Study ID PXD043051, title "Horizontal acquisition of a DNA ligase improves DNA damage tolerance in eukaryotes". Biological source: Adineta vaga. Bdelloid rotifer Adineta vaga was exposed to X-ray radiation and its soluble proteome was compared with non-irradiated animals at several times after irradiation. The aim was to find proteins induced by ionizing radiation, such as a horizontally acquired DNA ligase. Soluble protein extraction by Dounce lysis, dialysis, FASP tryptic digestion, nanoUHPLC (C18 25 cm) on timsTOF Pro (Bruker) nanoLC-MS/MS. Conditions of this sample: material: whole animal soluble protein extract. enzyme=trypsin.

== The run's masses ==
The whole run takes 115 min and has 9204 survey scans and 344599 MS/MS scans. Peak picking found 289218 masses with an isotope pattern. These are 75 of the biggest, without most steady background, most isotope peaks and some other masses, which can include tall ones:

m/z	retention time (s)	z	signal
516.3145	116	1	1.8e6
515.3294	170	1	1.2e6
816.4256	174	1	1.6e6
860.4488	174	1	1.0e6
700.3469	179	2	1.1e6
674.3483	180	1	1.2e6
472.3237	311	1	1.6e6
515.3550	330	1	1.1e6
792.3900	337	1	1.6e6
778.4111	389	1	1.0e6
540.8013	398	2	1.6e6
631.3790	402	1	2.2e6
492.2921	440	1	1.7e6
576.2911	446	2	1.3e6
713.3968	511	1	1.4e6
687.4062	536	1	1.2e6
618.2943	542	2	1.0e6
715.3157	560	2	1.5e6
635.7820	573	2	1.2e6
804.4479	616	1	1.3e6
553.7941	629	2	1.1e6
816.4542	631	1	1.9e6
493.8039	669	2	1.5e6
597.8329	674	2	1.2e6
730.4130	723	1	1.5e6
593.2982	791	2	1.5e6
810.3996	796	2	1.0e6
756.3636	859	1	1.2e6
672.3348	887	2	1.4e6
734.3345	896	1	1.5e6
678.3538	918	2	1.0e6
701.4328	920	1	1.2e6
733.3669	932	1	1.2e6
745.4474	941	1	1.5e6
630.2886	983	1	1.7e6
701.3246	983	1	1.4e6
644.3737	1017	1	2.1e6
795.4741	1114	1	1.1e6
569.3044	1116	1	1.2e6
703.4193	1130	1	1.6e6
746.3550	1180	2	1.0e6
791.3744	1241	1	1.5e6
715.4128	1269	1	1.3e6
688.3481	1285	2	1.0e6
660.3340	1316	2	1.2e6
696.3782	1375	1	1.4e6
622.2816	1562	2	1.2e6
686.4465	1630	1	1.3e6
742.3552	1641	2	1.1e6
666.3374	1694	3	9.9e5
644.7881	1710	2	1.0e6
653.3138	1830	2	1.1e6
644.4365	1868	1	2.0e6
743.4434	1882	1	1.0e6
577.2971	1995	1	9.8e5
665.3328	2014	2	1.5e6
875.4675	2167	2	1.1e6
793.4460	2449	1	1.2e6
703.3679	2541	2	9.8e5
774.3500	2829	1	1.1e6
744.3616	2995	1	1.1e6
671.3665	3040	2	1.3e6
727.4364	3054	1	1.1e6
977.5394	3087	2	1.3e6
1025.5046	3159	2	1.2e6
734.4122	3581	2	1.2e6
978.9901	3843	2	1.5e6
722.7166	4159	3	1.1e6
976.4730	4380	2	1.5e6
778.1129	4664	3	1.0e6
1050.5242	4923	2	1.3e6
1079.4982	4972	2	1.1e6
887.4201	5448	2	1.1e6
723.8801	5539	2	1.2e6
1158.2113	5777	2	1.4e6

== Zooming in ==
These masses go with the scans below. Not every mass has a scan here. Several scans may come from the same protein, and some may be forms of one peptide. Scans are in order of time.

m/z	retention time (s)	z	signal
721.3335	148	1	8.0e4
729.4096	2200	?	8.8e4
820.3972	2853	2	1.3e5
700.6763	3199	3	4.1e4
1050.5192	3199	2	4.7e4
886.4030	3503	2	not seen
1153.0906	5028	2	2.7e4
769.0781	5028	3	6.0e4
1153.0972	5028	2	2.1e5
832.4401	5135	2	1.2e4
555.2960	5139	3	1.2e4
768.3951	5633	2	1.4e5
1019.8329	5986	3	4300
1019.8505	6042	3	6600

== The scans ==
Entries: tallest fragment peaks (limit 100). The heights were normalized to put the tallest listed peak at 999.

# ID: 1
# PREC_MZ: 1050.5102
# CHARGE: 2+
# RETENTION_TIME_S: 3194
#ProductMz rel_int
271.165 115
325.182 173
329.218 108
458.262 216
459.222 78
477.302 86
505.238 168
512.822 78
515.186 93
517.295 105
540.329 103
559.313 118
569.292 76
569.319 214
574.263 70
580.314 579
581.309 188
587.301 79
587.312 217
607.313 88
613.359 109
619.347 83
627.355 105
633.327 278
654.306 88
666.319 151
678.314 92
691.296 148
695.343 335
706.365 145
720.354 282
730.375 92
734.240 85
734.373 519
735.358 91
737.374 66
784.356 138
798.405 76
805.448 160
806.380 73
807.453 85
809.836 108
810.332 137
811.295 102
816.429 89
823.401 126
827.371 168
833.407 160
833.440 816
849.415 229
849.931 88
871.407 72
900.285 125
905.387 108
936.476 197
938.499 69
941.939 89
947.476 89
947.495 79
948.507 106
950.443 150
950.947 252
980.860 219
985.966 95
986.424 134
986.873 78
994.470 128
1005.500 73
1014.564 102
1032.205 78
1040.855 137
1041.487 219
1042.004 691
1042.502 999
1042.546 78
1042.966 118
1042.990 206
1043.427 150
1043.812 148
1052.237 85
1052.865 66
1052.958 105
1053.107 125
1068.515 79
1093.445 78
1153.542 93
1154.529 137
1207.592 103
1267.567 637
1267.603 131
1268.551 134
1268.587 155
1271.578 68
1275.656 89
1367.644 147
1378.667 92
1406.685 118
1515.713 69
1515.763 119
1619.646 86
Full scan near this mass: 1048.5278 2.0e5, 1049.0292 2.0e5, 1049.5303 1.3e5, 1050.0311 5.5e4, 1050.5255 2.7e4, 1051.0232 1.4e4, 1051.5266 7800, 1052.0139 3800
Annotated peaks: none
Likeliest peptide: unidentified

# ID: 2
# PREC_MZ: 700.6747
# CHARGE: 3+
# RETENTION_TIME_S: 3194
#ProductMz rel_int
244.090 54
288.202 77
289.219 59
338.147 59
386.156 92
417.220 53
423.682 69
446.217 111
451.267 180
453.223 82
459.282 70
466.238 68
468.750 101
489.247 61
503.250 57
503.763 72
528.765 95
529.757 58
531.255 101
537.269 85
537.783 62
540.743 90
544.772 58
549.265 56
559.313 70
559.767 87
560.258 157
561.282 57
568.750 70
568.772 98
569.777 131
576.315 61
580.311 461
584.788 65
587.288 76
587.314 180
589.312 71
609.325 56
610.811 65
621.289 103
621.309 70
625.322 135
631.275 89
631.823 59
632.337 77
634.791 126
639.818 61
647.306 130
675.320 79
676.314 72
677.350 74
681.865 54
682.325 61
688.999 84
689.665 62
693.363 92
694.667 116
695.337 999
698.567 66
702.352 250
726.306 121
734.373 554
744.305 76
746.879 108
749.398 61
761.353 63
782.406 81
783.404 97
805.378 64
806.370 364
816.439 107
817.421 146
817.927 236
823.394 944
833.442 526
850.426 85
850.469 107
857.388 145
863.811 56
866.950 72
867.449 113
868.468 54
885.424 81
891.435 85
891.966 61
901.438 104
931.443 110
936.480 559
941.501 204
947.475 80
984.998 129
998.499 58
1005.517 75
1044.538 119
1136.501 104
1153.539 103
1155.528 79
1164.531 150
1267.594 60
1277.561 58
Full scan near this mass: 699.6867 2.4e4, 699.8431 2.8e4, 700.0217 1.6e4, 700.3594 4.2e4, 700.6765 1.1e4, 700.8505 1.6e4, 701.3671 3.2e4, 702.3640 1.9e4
Annotated peaks: none
Likeliest peptide: not identified

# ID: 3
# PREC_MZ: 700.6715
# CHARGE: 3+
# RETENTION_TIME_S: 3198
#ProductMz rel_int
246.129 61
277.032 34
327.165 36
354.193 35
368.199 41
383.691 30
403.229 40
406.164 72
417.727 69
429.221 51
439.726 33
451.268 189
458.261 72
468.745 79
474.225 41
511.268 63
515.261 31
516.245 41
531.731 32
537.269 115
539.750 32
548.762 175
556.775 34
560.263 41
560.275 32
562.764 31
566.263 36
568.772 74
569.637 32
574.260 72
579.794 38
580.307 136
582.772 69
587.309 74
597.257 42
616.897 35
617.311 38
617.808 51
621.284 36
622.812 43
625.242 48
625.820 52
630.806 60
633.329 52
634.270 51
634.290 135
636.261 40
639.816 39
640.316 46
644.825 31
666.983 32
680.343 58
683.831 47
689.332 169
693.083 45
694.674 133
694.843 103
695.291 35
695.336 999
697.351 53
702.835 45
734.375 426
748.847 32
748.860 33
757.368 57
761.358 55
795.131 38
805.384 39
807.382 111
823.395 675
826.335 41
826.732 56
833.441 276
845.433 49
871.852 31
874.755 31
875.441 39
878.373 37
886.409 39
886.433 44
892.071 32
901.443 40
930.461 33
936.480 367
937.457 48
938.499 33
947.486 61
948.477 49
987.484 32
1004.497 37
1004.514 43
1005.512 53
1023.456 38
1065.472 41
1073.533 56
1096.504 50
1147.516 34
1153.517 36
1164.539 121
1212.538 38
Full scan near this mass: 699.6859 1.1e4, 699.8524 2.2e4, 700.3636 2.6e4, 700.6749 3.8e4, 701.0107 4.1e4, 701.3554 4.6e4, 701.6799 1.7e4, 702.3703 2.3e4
Annotated peaks: none
Likeliest peptide: unassigned

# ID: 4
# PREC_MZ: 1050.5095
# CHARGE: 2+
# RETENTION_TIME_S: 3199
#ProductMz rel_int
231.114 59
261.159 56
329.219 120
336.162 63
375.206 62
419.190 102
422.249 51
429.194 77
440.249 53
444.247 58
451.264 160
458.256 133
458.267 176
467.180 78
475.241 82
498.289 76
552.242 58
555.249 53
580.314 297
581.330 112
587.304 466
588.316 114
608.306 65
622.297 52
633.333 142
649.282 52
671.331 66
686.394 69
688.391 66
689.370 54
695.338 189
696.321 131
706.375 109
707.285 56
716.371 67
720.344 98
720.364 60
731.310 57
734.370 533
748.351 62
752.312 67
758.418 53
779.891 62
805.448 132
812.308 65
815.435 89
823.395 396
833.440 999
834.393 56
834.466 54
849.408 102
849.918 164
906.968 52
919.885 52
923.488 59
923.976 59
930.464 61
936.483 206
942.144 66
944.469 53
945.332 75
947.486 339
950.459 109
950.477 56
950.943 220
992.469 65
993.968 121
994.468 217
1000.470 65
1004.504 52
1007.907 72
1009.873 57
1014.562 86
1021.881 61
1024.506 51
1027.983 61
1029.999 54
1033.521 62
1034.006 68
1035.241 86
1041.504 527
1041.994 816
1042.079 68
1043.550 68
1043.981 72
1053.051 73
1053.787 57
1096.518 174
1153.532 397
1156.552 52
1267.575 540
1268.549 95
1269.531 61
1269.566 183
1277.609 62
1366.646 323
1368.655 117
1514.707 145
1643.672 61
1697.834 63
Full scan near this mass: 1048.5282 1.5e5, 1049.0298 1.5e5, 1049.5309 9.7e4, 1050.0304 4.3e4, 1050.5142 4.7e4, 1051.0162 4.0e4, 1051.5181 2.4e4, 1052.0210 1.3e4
Annotated peaks: none
Likeliest peptide: unknown

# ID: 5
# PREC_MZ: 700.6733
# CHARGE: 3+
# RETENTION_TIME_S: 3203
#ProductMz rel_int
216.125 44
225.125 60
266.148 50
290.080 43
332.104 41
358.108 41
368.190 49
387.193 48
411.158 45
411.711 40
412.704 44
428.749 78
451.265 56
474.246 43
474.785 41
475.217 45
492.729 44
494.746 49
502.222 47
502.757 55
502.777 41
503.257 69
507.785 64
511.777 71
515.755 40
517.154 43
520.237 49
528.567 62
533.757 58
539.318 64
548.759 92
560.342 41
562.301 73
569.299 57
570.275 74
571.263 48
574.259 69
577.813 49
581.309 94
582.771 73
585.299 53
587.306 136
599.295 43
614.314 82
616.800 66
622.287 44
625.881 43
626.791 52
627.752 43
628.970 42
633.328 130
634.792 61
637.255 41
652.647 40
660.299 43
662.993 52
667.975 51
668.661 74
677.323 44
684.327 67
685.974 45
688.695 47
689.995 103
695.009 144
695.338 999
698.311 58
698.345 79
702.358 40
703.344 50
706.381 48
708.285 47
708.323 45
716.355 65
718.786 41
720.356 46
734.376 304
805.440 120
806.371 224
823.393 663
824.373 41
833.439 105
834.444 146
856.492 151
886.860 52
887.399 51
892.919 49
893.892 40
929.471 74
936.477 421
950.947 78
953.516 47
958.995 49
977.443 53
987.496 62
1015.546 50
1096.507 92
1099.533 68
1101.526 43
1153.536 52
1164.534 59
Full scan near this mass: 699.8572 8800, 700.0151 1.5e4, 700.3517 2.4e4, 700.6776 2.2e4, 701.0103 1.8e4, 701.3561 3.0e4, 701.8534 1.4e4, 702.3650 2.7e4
Annotated peaks: none
Likeliest peptide: no confident match

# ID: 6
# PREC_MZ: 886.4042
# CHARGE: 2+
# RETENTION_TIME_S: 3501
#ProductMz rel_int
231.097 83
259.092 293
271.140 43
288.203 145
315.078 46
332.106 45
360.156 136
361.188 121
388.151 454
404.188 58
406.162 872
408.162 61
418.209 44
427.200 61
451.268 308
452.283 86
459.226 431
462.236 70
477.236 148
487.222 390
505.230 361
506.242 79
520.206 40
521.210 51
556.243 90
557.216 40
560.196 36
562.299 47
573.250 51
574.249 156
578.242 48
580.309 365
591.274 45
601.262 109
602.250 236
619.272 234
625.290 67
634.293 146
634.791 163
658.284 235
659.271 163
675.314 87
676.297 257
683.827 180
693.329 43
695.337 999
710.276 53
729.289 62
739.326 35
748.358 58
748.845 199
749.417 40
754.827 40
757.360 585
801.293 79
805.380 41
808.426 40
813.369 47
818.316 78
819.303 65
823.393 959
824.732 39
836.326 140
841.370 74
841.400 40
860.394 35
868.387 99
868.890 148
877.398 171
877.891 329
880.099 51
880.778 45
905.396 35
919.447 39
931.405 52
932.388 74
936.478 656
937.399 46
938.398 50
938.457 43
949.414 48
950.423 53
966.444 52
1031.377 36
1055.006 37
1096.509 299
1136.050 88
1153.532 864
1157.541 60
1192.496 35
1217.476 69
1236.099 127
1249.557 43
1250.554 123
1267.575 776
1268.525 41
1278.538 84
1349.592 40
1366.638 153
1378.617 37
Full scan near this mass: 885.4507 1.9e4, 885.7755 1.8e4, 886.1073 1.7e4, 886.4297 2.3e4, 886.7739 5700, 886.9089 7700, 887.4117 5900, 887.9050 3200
Annotated peaks: none
Likeliest peptide: no reliable match

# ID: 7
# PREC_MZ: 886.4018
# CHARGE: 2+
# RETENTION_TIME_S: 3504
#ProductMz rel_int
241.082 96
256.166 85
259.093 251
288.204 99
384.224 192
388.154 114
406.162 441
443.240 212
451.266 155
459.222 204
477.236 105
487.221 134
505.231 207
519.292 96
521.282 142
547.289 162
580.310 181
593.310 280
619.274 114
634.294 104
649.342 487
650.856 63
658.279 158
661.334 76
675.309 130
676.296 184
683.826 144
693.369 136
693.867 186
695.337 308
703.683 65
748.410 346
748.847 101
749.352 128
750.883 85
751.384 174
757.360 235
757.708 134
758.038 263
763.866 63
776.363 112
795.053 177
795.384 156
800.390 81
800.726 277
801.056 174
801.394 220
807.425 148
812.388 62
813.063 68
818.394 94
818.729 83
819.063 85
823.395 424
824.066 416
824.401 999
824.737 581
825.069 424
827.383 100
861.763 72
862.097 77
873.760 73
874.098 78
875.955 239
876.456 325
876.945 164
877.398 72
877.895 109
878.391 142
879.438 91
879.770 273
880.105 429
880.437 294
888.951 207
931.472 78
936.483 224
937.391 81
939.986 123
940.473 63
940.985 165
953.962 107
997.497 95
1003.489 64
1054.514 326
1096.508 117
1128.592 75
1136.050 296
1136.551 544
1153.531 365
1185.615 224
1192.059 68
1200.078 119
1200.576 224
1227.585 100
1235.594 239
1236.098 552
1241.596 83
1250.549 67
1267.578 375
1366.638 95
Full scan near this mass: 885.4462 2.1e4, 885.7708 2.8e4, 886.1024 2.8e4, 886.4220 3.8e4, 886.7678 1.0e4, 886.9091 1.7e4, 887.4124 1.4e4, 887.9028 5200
Annotated peaks: none
Likeliest peptide: unassigned

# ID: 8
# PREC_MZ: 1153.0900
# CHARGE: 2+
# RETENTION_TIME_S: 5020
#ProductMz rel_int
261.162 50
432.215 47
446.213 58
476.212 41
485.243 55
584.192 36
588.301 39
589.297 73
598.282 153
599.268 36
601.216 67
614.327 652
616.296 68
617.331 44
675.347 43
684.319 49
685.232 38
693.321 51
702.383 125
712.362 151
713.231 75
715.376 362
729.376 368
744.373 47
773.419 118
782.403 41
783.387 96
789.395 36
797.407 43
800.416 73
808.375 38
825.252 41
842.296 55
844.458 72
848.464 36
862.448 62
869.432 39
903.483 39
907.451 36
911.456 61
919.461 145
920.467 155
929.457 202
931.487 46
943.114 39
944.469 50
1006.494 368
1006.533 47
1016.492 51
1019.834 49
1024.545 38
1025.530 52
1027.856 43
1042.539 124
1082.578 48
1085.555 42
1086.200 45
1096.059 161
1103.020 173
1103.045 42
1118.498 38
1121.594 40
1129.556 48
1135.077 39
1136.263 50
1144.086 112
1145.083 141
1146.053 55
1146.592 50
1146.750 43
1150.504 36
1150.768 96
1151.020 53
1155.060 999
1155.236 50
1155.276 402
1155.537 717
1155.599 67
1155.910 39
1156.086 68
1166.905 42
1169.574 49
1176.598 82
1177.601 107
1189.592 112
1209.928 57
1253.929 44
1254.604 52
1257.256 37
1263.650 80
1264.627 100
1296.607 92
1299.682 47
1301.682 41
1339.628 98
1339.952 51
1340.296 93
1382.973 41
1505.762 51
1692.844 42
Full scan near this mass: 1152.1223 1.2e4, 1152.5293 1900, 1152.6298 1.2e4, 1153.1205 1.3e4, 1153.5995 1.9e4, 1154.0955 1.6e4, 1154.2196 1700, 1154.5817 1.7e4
Annotated peaks:
* 614.327 = y5
* 712.362 = b7-NH3
* 715.376 = y6
* 729.376 = b7
* 744.373 = y14-H2O 2+
* 782.403 = b8-H2O
* 783.387 = b8-NH3
* 800.416 = b8
* 862.448 = y7
* 911.456 = b9-H2O
* 919.461 = y8
* 920.467 = y8 isotope
* 929.457 = b9
* 1006.494 = y9
* 1024.545 = b10-H2O
* 1025.530 = b10-NH3
* 1042.539 = b10
* 1129.556 = b11
* 1144.086 = p-H2O 2+
* 1169.574 = b12-NH3
* 1176.598 = y11
* 1177.601 = y11 isotope
* 1263.650 = y12
* 1299.682 = b13
* 1505.762 = y14
Likeliest peptide: TLTEANVAELSGLSGFTPDQVR - fairly confident, 90%
From: EF-hand domain-containing protein (EDS130_LOCUS7102, A0A813W5K4, Adineta ricciae)

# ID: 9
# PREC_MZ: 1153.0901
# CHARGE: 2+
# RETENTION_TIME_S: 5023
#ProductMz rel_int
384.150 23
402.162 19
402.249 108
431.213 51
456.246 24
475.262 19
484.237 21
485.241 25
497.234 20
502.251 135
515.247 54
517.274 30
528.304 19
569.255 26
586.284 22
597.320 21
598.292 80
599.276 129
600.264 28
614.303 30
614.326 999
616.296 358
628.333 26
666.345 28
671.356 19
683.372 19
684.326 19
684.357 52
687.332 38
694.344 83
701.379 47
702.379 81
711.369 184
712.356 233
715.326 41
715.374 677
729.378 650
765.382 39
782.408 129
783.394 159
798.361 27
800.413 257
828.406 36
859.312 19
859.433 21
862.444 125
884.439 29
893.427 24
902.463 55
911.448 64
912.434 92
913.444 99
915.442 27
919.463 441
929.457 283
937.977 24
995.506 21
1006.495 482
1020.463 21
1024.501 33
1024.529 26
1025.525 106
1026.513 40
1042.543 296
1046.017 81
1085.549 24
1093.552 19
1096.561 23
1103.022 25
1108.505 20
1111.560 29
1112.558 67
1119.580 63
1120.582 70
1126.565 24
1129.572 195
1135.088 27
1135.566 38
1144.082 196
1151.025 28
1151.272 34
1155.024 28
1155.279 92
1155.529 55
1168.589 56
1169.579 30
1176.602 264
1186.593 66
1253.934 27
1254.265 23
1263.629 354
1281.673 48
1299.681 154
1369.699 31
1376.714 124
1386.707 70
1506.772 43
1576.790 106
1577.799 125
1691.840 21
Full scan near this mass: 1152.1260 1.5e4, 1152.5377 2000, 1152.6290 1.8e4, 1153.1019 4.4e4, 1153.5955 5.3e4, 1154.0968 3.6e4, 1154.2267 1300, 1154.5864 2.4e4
The same precursor as scan 8 and at about the same time. Shared peaks include that scan's b13, y5, y6, y7, y8, y9, y11 and y12.
Annotated peaks:
* 402.249 = y3
* 517.274 = y4
* 614.326 = y5
* 701.379 = a7
* 711.369 = b7-H2O
* 712.356 = b7-NH3
* 715.374 = y6
* 729.378 = b7
* 782.408 = b8-H2O
* 783.394 = b8-NH3
* 800.413 = b8
* 862.444 = y7
* 911.448 = b9-H2O
* 912.434 = b9-NH3
* 913.444 = b9-NH3 isotope
* 919.463 = y8
* 929.457 = b9
* 995.506 = y19 2+
* 1006.495 = y9
* 1024.529 = b10-H2O
* 1025.525 = b10-NH3
* 1042.543 = b10
* 1046.017 = y20 2+
* 1093.552 = y21-H2O 2+
* 1111.560 = b11-H2O
* 1112.558 = b11-NH3
* 1119.580 = y10
* 1120.582 = y10 isotope
* 1129.572 = b11
* 1144.082 = p-H2O 2+
* 1168.589 = b12-H2O
* 1169.579 = b12-NH3
* 1176.602 = y11
* 1186.593 = b12
* 1263.629 = y12
* 1281.673 = b13-H2O
* 1299.681 = b13
* 1369.699 = b14-NH3
* 1376.714 = y13
* 1386.707 = b14
* 1576.790 = y15
* 1577.799 = y15 isotope
* 1691.840 = b17
Likeliest peptide: TLTEANVAELSGLSGFTPDQVR - confident, 99%
From: EF-hand domain-containing protein (EDS130_LOCUS7102, A0A813W5K4, Adineta ricciae)

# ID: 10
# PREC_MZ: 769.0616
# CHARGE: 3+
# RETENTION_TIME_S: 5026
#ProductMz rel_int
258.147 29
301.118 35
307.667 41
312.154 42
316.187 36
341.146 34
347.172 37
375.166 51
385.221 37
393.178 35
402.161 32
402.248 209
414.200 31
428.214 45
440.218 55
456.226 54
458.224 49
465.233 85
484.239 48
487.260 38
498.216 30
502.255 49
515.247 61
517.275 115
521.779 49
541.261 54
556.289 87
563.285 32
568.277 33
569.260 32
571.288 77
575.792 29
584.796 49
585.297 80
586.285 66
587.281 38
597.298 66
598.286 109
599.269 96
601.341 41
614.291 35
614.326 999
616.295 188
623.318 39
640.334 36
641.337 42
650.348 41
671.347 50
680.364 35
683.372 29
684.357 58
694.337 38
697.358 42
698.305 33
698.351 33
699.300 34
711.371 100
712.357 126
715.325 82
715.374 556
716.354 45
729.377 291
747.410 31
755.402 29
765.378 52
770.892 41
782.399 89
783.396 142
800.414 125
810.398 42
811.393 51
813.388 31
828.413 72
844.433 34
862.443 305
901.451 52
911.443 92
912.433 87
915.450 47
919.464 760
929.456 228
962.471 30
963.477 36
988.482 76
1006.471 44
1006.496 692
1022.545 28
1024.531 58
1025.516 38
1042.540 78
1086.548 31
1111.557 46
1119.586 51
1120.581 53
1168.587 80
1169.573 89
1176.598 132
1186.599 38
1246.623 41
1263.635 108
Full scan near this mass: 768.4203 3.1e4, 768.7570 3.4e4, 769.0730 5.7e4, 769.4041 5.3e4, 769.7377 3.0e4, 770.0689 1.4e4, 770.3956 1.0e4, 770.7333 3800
Same neutral mass as scan 8, in a different charge state and at about the same time. Recurring here: scan 8's b10, y5, y6, y7, y8, y9, y11 and y12.
Annotated peaks:
* 258.147 = internal LSG
* 307.667 = y5 2+
* 316.187 = b3
* 341.146 = internal PDQ
* 385.221 = y3-NH3
* 393.178 = internal SGFT
* 402.248 = y3
* 414.200 = internal EANV
* 440.218 = internal PDQV
* 517.275 = y4
* 597.298 = y5-NH3
* 614.326 = y5
* 623.318 = y12-H2O 2+
* 697.358 = y6-H2O
* 698.351 = y6-NH3
* 711.371 = b7-H2O
* 712.357 = b7-NH3
* 715.374 = y6
* 729.377 = b7
* 782.399 = b8-H2O
* 783.396 = b8-NH3
* 800.414 = b8
* 844.433 = y7-H2O
* 862.443 = y7
* 901.451 = y8-H2O
* 911.443 = b9-H2O
* 912.433 = b9-NH3
* 919.464 = y8
* 929.456 = b9
* 988.482 = y9-H2O
* 1006.496 = y9
* 1024.531 = b10-H2O
* 1025.516 = b10-NH3
* 1042.540 = b10
* 1111.557 = b11-H2O
* 1119.586 = y10
* 1120.581 = y10 isotope
* 1168.587 = b12-H2O
* 1169.573 = b12-NH3
* 1176.598 = y11
* 1186.599 = b12
* 1263.635 = y12
Likeliest peptide: TLTEANVAELSGLSGFTPDQVR - confident, 99%
From: EF-hand domain-containing protein (EDS130_LOCUS7102, A0A813W5K4, Adineta ricciae)

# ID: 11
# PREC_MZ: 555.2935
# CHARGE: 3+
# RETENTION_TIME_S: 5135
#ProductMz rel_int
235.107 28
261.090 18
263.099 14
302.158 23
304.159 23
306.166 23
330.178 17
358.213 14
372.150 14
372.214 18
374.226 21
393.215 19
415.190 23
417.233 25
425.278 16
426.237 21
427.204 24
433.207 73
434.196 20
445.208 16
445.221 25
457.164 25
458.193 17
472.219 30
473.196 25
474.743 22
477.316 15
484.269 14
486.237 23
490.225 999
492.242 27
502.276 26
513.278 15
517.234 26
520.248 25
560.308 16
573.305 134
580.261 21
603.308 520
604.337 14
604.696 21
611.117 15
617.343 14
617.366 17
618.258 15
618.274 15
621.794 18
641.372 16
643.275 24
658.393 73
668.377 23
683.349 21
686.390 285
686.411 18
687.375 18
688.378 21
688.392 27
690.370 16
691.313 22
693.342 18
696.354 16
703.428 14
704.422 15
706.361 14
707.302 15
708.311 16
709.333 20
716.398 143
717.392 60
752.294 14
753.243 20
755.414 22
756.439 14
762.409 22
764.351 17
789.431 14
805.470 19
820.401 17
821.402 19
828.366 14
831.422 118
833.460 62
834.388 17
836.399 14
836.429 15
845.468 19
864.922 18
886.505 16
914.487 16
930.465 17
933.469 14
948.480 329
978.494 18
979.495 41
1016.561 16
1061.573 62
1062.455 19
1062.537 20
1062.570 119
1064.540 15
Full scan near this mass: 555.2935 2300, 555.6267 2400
Annotated peaks:
* 261.090 = internal ME
* 302.158 = y5 2+
* 304.159 = y2
* 415.190 = y3-H2O
* 417.233 = b7 2+
* 433.207 = y3
* 472.219 = y4-H2O
* 473.196 = y4-NH3
* 474.743 = b8 2+
* 490.225 = y4
* 502.276 = b4
* 573.305 = b5
* 603.308 = y5
* 658.393 = a6
* 668.377 = b6-H2O
* 686.390 = b6
* 716.398 = y6
* 831.422 = y7
* 833.460 = b7
* 930.465 = b8-H2O
* 948.480 = b8
* 978.494 = y8
* 1061.573 = b9
Likeliest peptide: KIMEAIFDLLGEER - confident, 99%
From: EF-hand domain-containing protein (EDS130_LOCUS7102, A0A813W5K4, Adineta ricciae)

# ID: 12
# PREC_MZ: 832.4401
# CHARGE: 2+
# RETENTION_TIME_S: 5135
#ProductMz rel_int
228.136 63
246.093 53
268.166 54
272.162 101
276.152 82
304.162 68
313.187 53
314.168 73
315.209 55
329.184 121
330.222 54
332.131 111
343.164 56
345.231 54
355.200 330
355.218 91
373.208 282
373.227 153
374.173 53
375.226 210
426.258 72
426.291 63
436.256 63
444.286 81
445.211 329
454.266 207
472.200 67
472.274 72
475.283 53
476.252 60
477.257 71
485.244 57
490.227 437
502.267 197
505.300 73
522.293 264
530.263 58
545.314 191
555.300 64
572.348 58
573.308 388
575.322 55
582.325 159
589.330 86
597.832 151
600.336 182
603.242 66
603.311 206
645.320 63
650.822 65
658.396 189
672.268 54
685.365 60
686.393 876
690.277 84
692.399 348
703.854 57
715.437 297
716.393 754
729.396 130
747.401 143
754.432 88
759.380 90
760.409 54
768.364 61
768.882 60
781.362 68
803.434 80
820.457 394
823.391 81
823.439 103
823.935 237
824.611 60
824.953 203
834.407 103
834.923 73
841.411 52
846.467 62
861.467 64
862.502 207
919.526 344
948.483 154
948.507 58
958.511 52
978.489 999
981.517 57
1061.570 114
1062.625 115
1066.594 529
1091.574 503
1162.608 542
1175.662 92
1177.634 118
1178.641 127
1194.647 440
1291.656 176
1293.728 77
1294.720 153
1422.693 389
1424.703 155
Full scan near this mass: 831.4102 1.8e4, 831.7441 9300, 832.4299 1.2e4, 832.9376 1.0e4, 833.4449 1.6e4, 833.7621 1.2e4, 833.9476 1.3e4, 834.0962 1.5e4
Same neutral mass as scan 11, at another charge and at about the same time. The peaks in common include that scan's b6, b8, b9, y2, y4, y5, y6 and y8.
Annotated peaks:
* 304.162 = y2
* 332.131 = internal MEA
* 345.231 = a3
* 355.218 = b3-H2O
* 373.227 = b3
* 374.173 = internal IME
* 445.211 = internal IMEA
* 485.244 = b4-NH3
* 490.227 = y4
* 502.267 = b4
* 545.314 = a5
* 555.300 = b5-H2O
* 573.308 = b5
* 603.311 = y5
* 658.396 = a6
* 686.393 = b6
* 716.393 = y6
* 759.380 = y13-H2O 2+
* 823.439 = p-H2O 2+
* 823.935 = p-NH3 2+
* 948.483 = b8
* 978.489 = y8
* 1061.570 = b9
* 1091.574 = y9
* 1162.608 = y10
* 1291.656 = y11
* 1422.693 = y12
Likeliest peptide: KIMEAIFDLLGEER - confident, 99%
From: EF-hand domain-containing protein (EDS130_LOCUS7102, A0A813W5K4, Adineta ricciae)

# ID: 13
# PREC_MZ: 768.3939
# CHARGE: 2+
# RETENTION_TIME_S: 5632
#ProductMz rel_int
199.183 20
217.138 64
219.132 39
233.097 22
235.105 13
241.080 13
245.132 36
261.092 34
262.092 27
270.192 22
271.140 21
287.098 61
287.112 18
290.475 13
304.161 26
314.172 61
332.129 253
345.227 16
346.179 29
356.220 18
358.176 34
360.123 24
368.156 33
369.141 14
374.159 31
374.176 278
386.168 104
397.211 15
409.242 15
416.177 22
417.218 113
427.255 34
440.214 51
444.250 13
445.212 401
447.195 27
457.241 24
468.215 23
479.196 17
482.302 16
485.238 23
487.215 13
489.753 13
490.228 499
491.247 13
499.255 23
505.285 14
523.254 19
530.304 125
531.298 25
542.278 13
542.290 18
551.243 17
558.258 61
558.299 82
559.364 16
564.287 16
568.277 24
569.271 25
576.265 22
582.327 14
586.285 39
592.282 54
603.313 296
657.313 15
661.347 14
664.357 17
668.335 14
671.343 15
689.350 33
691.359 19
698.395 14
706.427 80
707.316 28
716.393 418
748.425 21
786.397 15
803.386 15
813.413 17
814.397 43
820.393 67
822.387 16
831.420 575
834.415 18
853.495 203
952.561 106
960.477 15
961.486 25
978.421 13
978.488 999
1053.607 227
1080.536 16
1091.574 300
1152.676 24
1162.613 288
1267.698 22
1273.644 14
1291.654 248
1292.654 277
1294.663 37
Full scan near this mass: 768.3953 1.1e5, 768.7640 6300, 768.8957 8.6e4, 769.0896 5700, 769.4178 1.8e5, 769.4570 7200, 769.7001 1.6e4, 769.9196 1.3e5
Against scan 11, the neutral mass is about 128.09 Da lighter. Recurring here: that scan's y2, y4, y5, y6, y7 and y8. Moved by the same mass: scan 11's b5 to 445.212 (b4 here), b6 to 558.299 (b5 here), b8 to 820.393 (b7 here).
Annotated peaks:
* 217.138 = a2
* 233.097 = internal ME-CO
* 245.132 = b2
* 261.092 = internal ME
* 304.161 = y2
* 314.172 = internal EAI
* 332.129 = internal MEA
* 346.179 = a3
* 374.176 = b3
* 416.177 = y3-NH3
* 417.218 = a4
* 445.212 = b4
* 489.753 = y8 2+
* 490.228 = y4
* 530.304 = a5
* 558.299 = b5
* 586.285 = y5-NH3
* 603.313 = y5
* 716.393 = y6
* 813.413 = y7-H2O
* 814.397 = y7-NH3
* 820.393 = b7
* 831.420 = y7
* 960.477 = y8-H2O
* 978.488 = y8
* 1091.574 = y9
* 1162.613 = y10
* 1273.644 = y11-H2O
* 1291.654 = y11
* 1292.654 = y11 isotope
Likeliest peptide: IMEAIFDLLGEER - confident, 99%
From: EF-hand domain-containing protein (EDS130_LOCUS7102, A0A813W5K4, Adineta ricciae)

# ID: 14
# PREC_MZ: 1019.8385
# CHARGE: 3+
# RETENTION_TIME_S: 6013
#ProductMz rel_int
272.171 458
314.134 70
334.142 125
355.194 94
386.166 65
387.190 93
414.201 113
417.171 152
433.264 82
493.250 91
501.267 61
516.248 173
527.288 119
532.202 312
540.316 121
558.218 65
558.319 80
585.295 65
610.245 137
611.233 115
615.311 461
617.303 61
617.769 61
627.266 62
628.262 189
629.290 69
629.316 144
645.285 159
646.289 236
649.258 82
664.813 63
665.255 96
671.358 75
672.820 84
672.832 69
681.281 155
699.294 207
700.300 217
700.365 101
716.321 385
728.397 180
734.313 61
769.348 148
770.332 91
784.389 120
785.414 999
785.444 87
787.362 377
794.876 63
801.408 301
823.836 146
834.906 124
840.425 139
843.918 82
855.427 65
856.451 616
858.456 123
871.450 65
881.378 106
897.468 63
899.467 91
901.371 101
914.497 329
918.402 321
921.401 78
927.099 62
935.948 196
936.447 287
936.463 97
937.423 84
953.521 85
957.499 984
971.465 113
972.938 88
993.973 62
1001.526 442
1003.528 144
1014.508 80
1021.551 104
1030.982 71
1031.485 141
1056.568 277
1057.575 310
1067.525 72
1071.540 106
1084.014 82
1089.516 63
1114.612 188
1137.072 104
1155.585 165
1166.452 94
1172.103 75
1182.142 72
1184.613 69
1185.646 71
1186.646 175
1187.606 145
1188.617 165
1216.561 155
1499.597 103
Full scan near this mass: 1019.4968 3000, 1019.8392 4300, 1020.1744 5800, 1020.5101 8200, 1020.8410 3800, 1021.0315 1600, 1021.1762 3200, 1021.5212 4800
Annotated peaks:
* 355.194 = y3-H2O
* 501.267 = y4
* 629.316 = y5
* 700.365 = y6
* 784.389 = y7-NH3
* 801.408 = y7
* 897.468 = y8-NH3
* 914.497 = y8
* 1001.526 = y9
* 1114.612 = y10
* 1166.452 = b11
* 1185.646 = y11
* 1499.597 = b14
Likeliest peptide: TFDNDSSGNIDFGEFLIAISITAQQEPK - fairly confident, 90%
From: EF-hand domain-containing protein (EDS130_LOCUS7102, A0A813W5K4, Adineta ricciae)

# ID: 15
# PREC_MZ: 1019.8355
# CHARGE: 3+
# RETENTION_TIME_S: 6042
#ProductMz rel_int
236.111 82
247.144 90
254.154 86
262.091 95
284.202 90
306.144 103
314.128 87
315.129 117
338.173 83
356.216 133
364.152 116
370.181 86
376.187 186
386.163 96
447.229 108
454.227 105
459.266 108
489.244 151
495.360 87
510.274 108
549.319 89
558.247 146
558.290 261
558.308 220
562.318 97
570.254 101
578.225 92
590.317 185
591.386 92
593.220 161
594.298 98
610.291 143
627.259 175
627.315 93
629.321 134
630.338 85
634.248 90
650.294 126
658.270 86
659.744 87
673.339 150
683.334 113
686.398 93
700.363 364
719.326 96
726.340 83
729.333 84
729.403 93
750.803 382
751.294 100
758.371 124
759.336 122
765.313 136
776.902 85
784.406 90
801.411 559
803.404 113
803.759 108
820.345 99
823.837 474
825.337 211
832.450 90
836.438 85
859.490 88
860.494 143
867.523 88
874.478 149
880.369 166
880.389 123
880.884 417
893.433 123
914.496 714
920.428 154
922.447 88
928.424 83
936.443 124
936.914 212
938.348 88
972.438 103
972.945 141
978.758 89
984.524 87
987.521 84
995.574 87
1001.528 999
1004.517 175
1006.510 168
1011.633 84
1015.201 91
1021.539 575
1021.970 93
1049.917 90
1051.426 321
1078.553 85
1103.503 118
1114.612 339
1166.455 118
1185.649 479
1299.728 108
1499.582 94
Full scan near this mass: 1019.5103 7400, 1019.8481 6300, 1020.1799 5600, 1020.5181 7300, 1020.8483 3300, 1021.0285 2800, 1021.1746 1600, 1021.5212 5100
The same precursor as scan 14 and at about the same time. Shared peaks include scan 14's b14, y5, y6, y7, y8, y9, y10 and y11.
Annotated peaks:
* 364.152 = b3
* 376.187 = internal IDF
* 593.220 = b5
* 629.321 = y5
* 683.334 = y6-NH3
* 700.363 = y6
* 801.411 = y7
* 914.496 = y8
* 938.348 = b9
* 1001.528 = y9
* 1051.426 = b10
* 1114.612 = y10
* 1166.455 = b11
* 1185.649 = y11
* 1499.582 = b14
Likeliest peptide: TFDNDSSGNIDFGEFLIAISITAQQEPK - fairly confident, 90%
From: EF-hand domain-containing protein (EDS130_LOCUS7102, A0A813W5K4, Adineta ricciae)

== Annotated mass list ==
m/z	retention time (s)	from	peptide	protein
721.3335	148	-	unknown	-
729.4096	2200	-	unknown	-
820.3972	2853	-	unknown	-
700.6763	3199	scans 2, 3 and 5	unknown	-
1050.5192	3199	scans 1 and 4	unknown	-
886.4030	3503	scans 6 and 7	unknown	-
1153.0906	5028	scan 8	TLTEANVAELSGLSGFTPDQVR	EF-hand domain-containing protein (A0A813W5K4)
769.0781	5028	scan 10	TLTEANVAELSGLSGFTPDQVR	EF-hand domain-containing protein (A0A813W5K4)
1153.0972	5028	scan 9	TLTEANVAELSGLSGFTPDQVR	EF-hand domain-containing protein (A0A813W5K4)
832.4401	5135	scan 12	KIMEAIFDLLGEER	EF-hand domain-containing protein (A0A813W5K4)
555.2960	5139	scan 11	KIMEAIFDLLGEER	EF-hand domain-containing protein (A0A813W5K4)
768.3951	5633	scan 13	IMEAIFDLLGEER	EF-hand domain-containing protein (A0A813W5K4)
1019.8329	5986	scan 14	TFDNDSSGNIDFGEFLIAISITAQQEPK	EF-hand domain-containing protein (A0A813W5K4)
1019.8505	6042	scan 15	TFDNDSSGNIDFGEFLIAISITAQQEPK	EF-hand domain-containing protein (A0A813W5K4)

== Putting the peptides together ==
- Scans 8, 9, 10, 11, 12, 13, 14 and 15: 4 peptides of EF-hand domain-containing protein (EDS130_LOCUS7102, A0A813W5K4, Adineta ricciae). These scans cover residues 204-225, 268-295 and 320-333 of its 382 residues.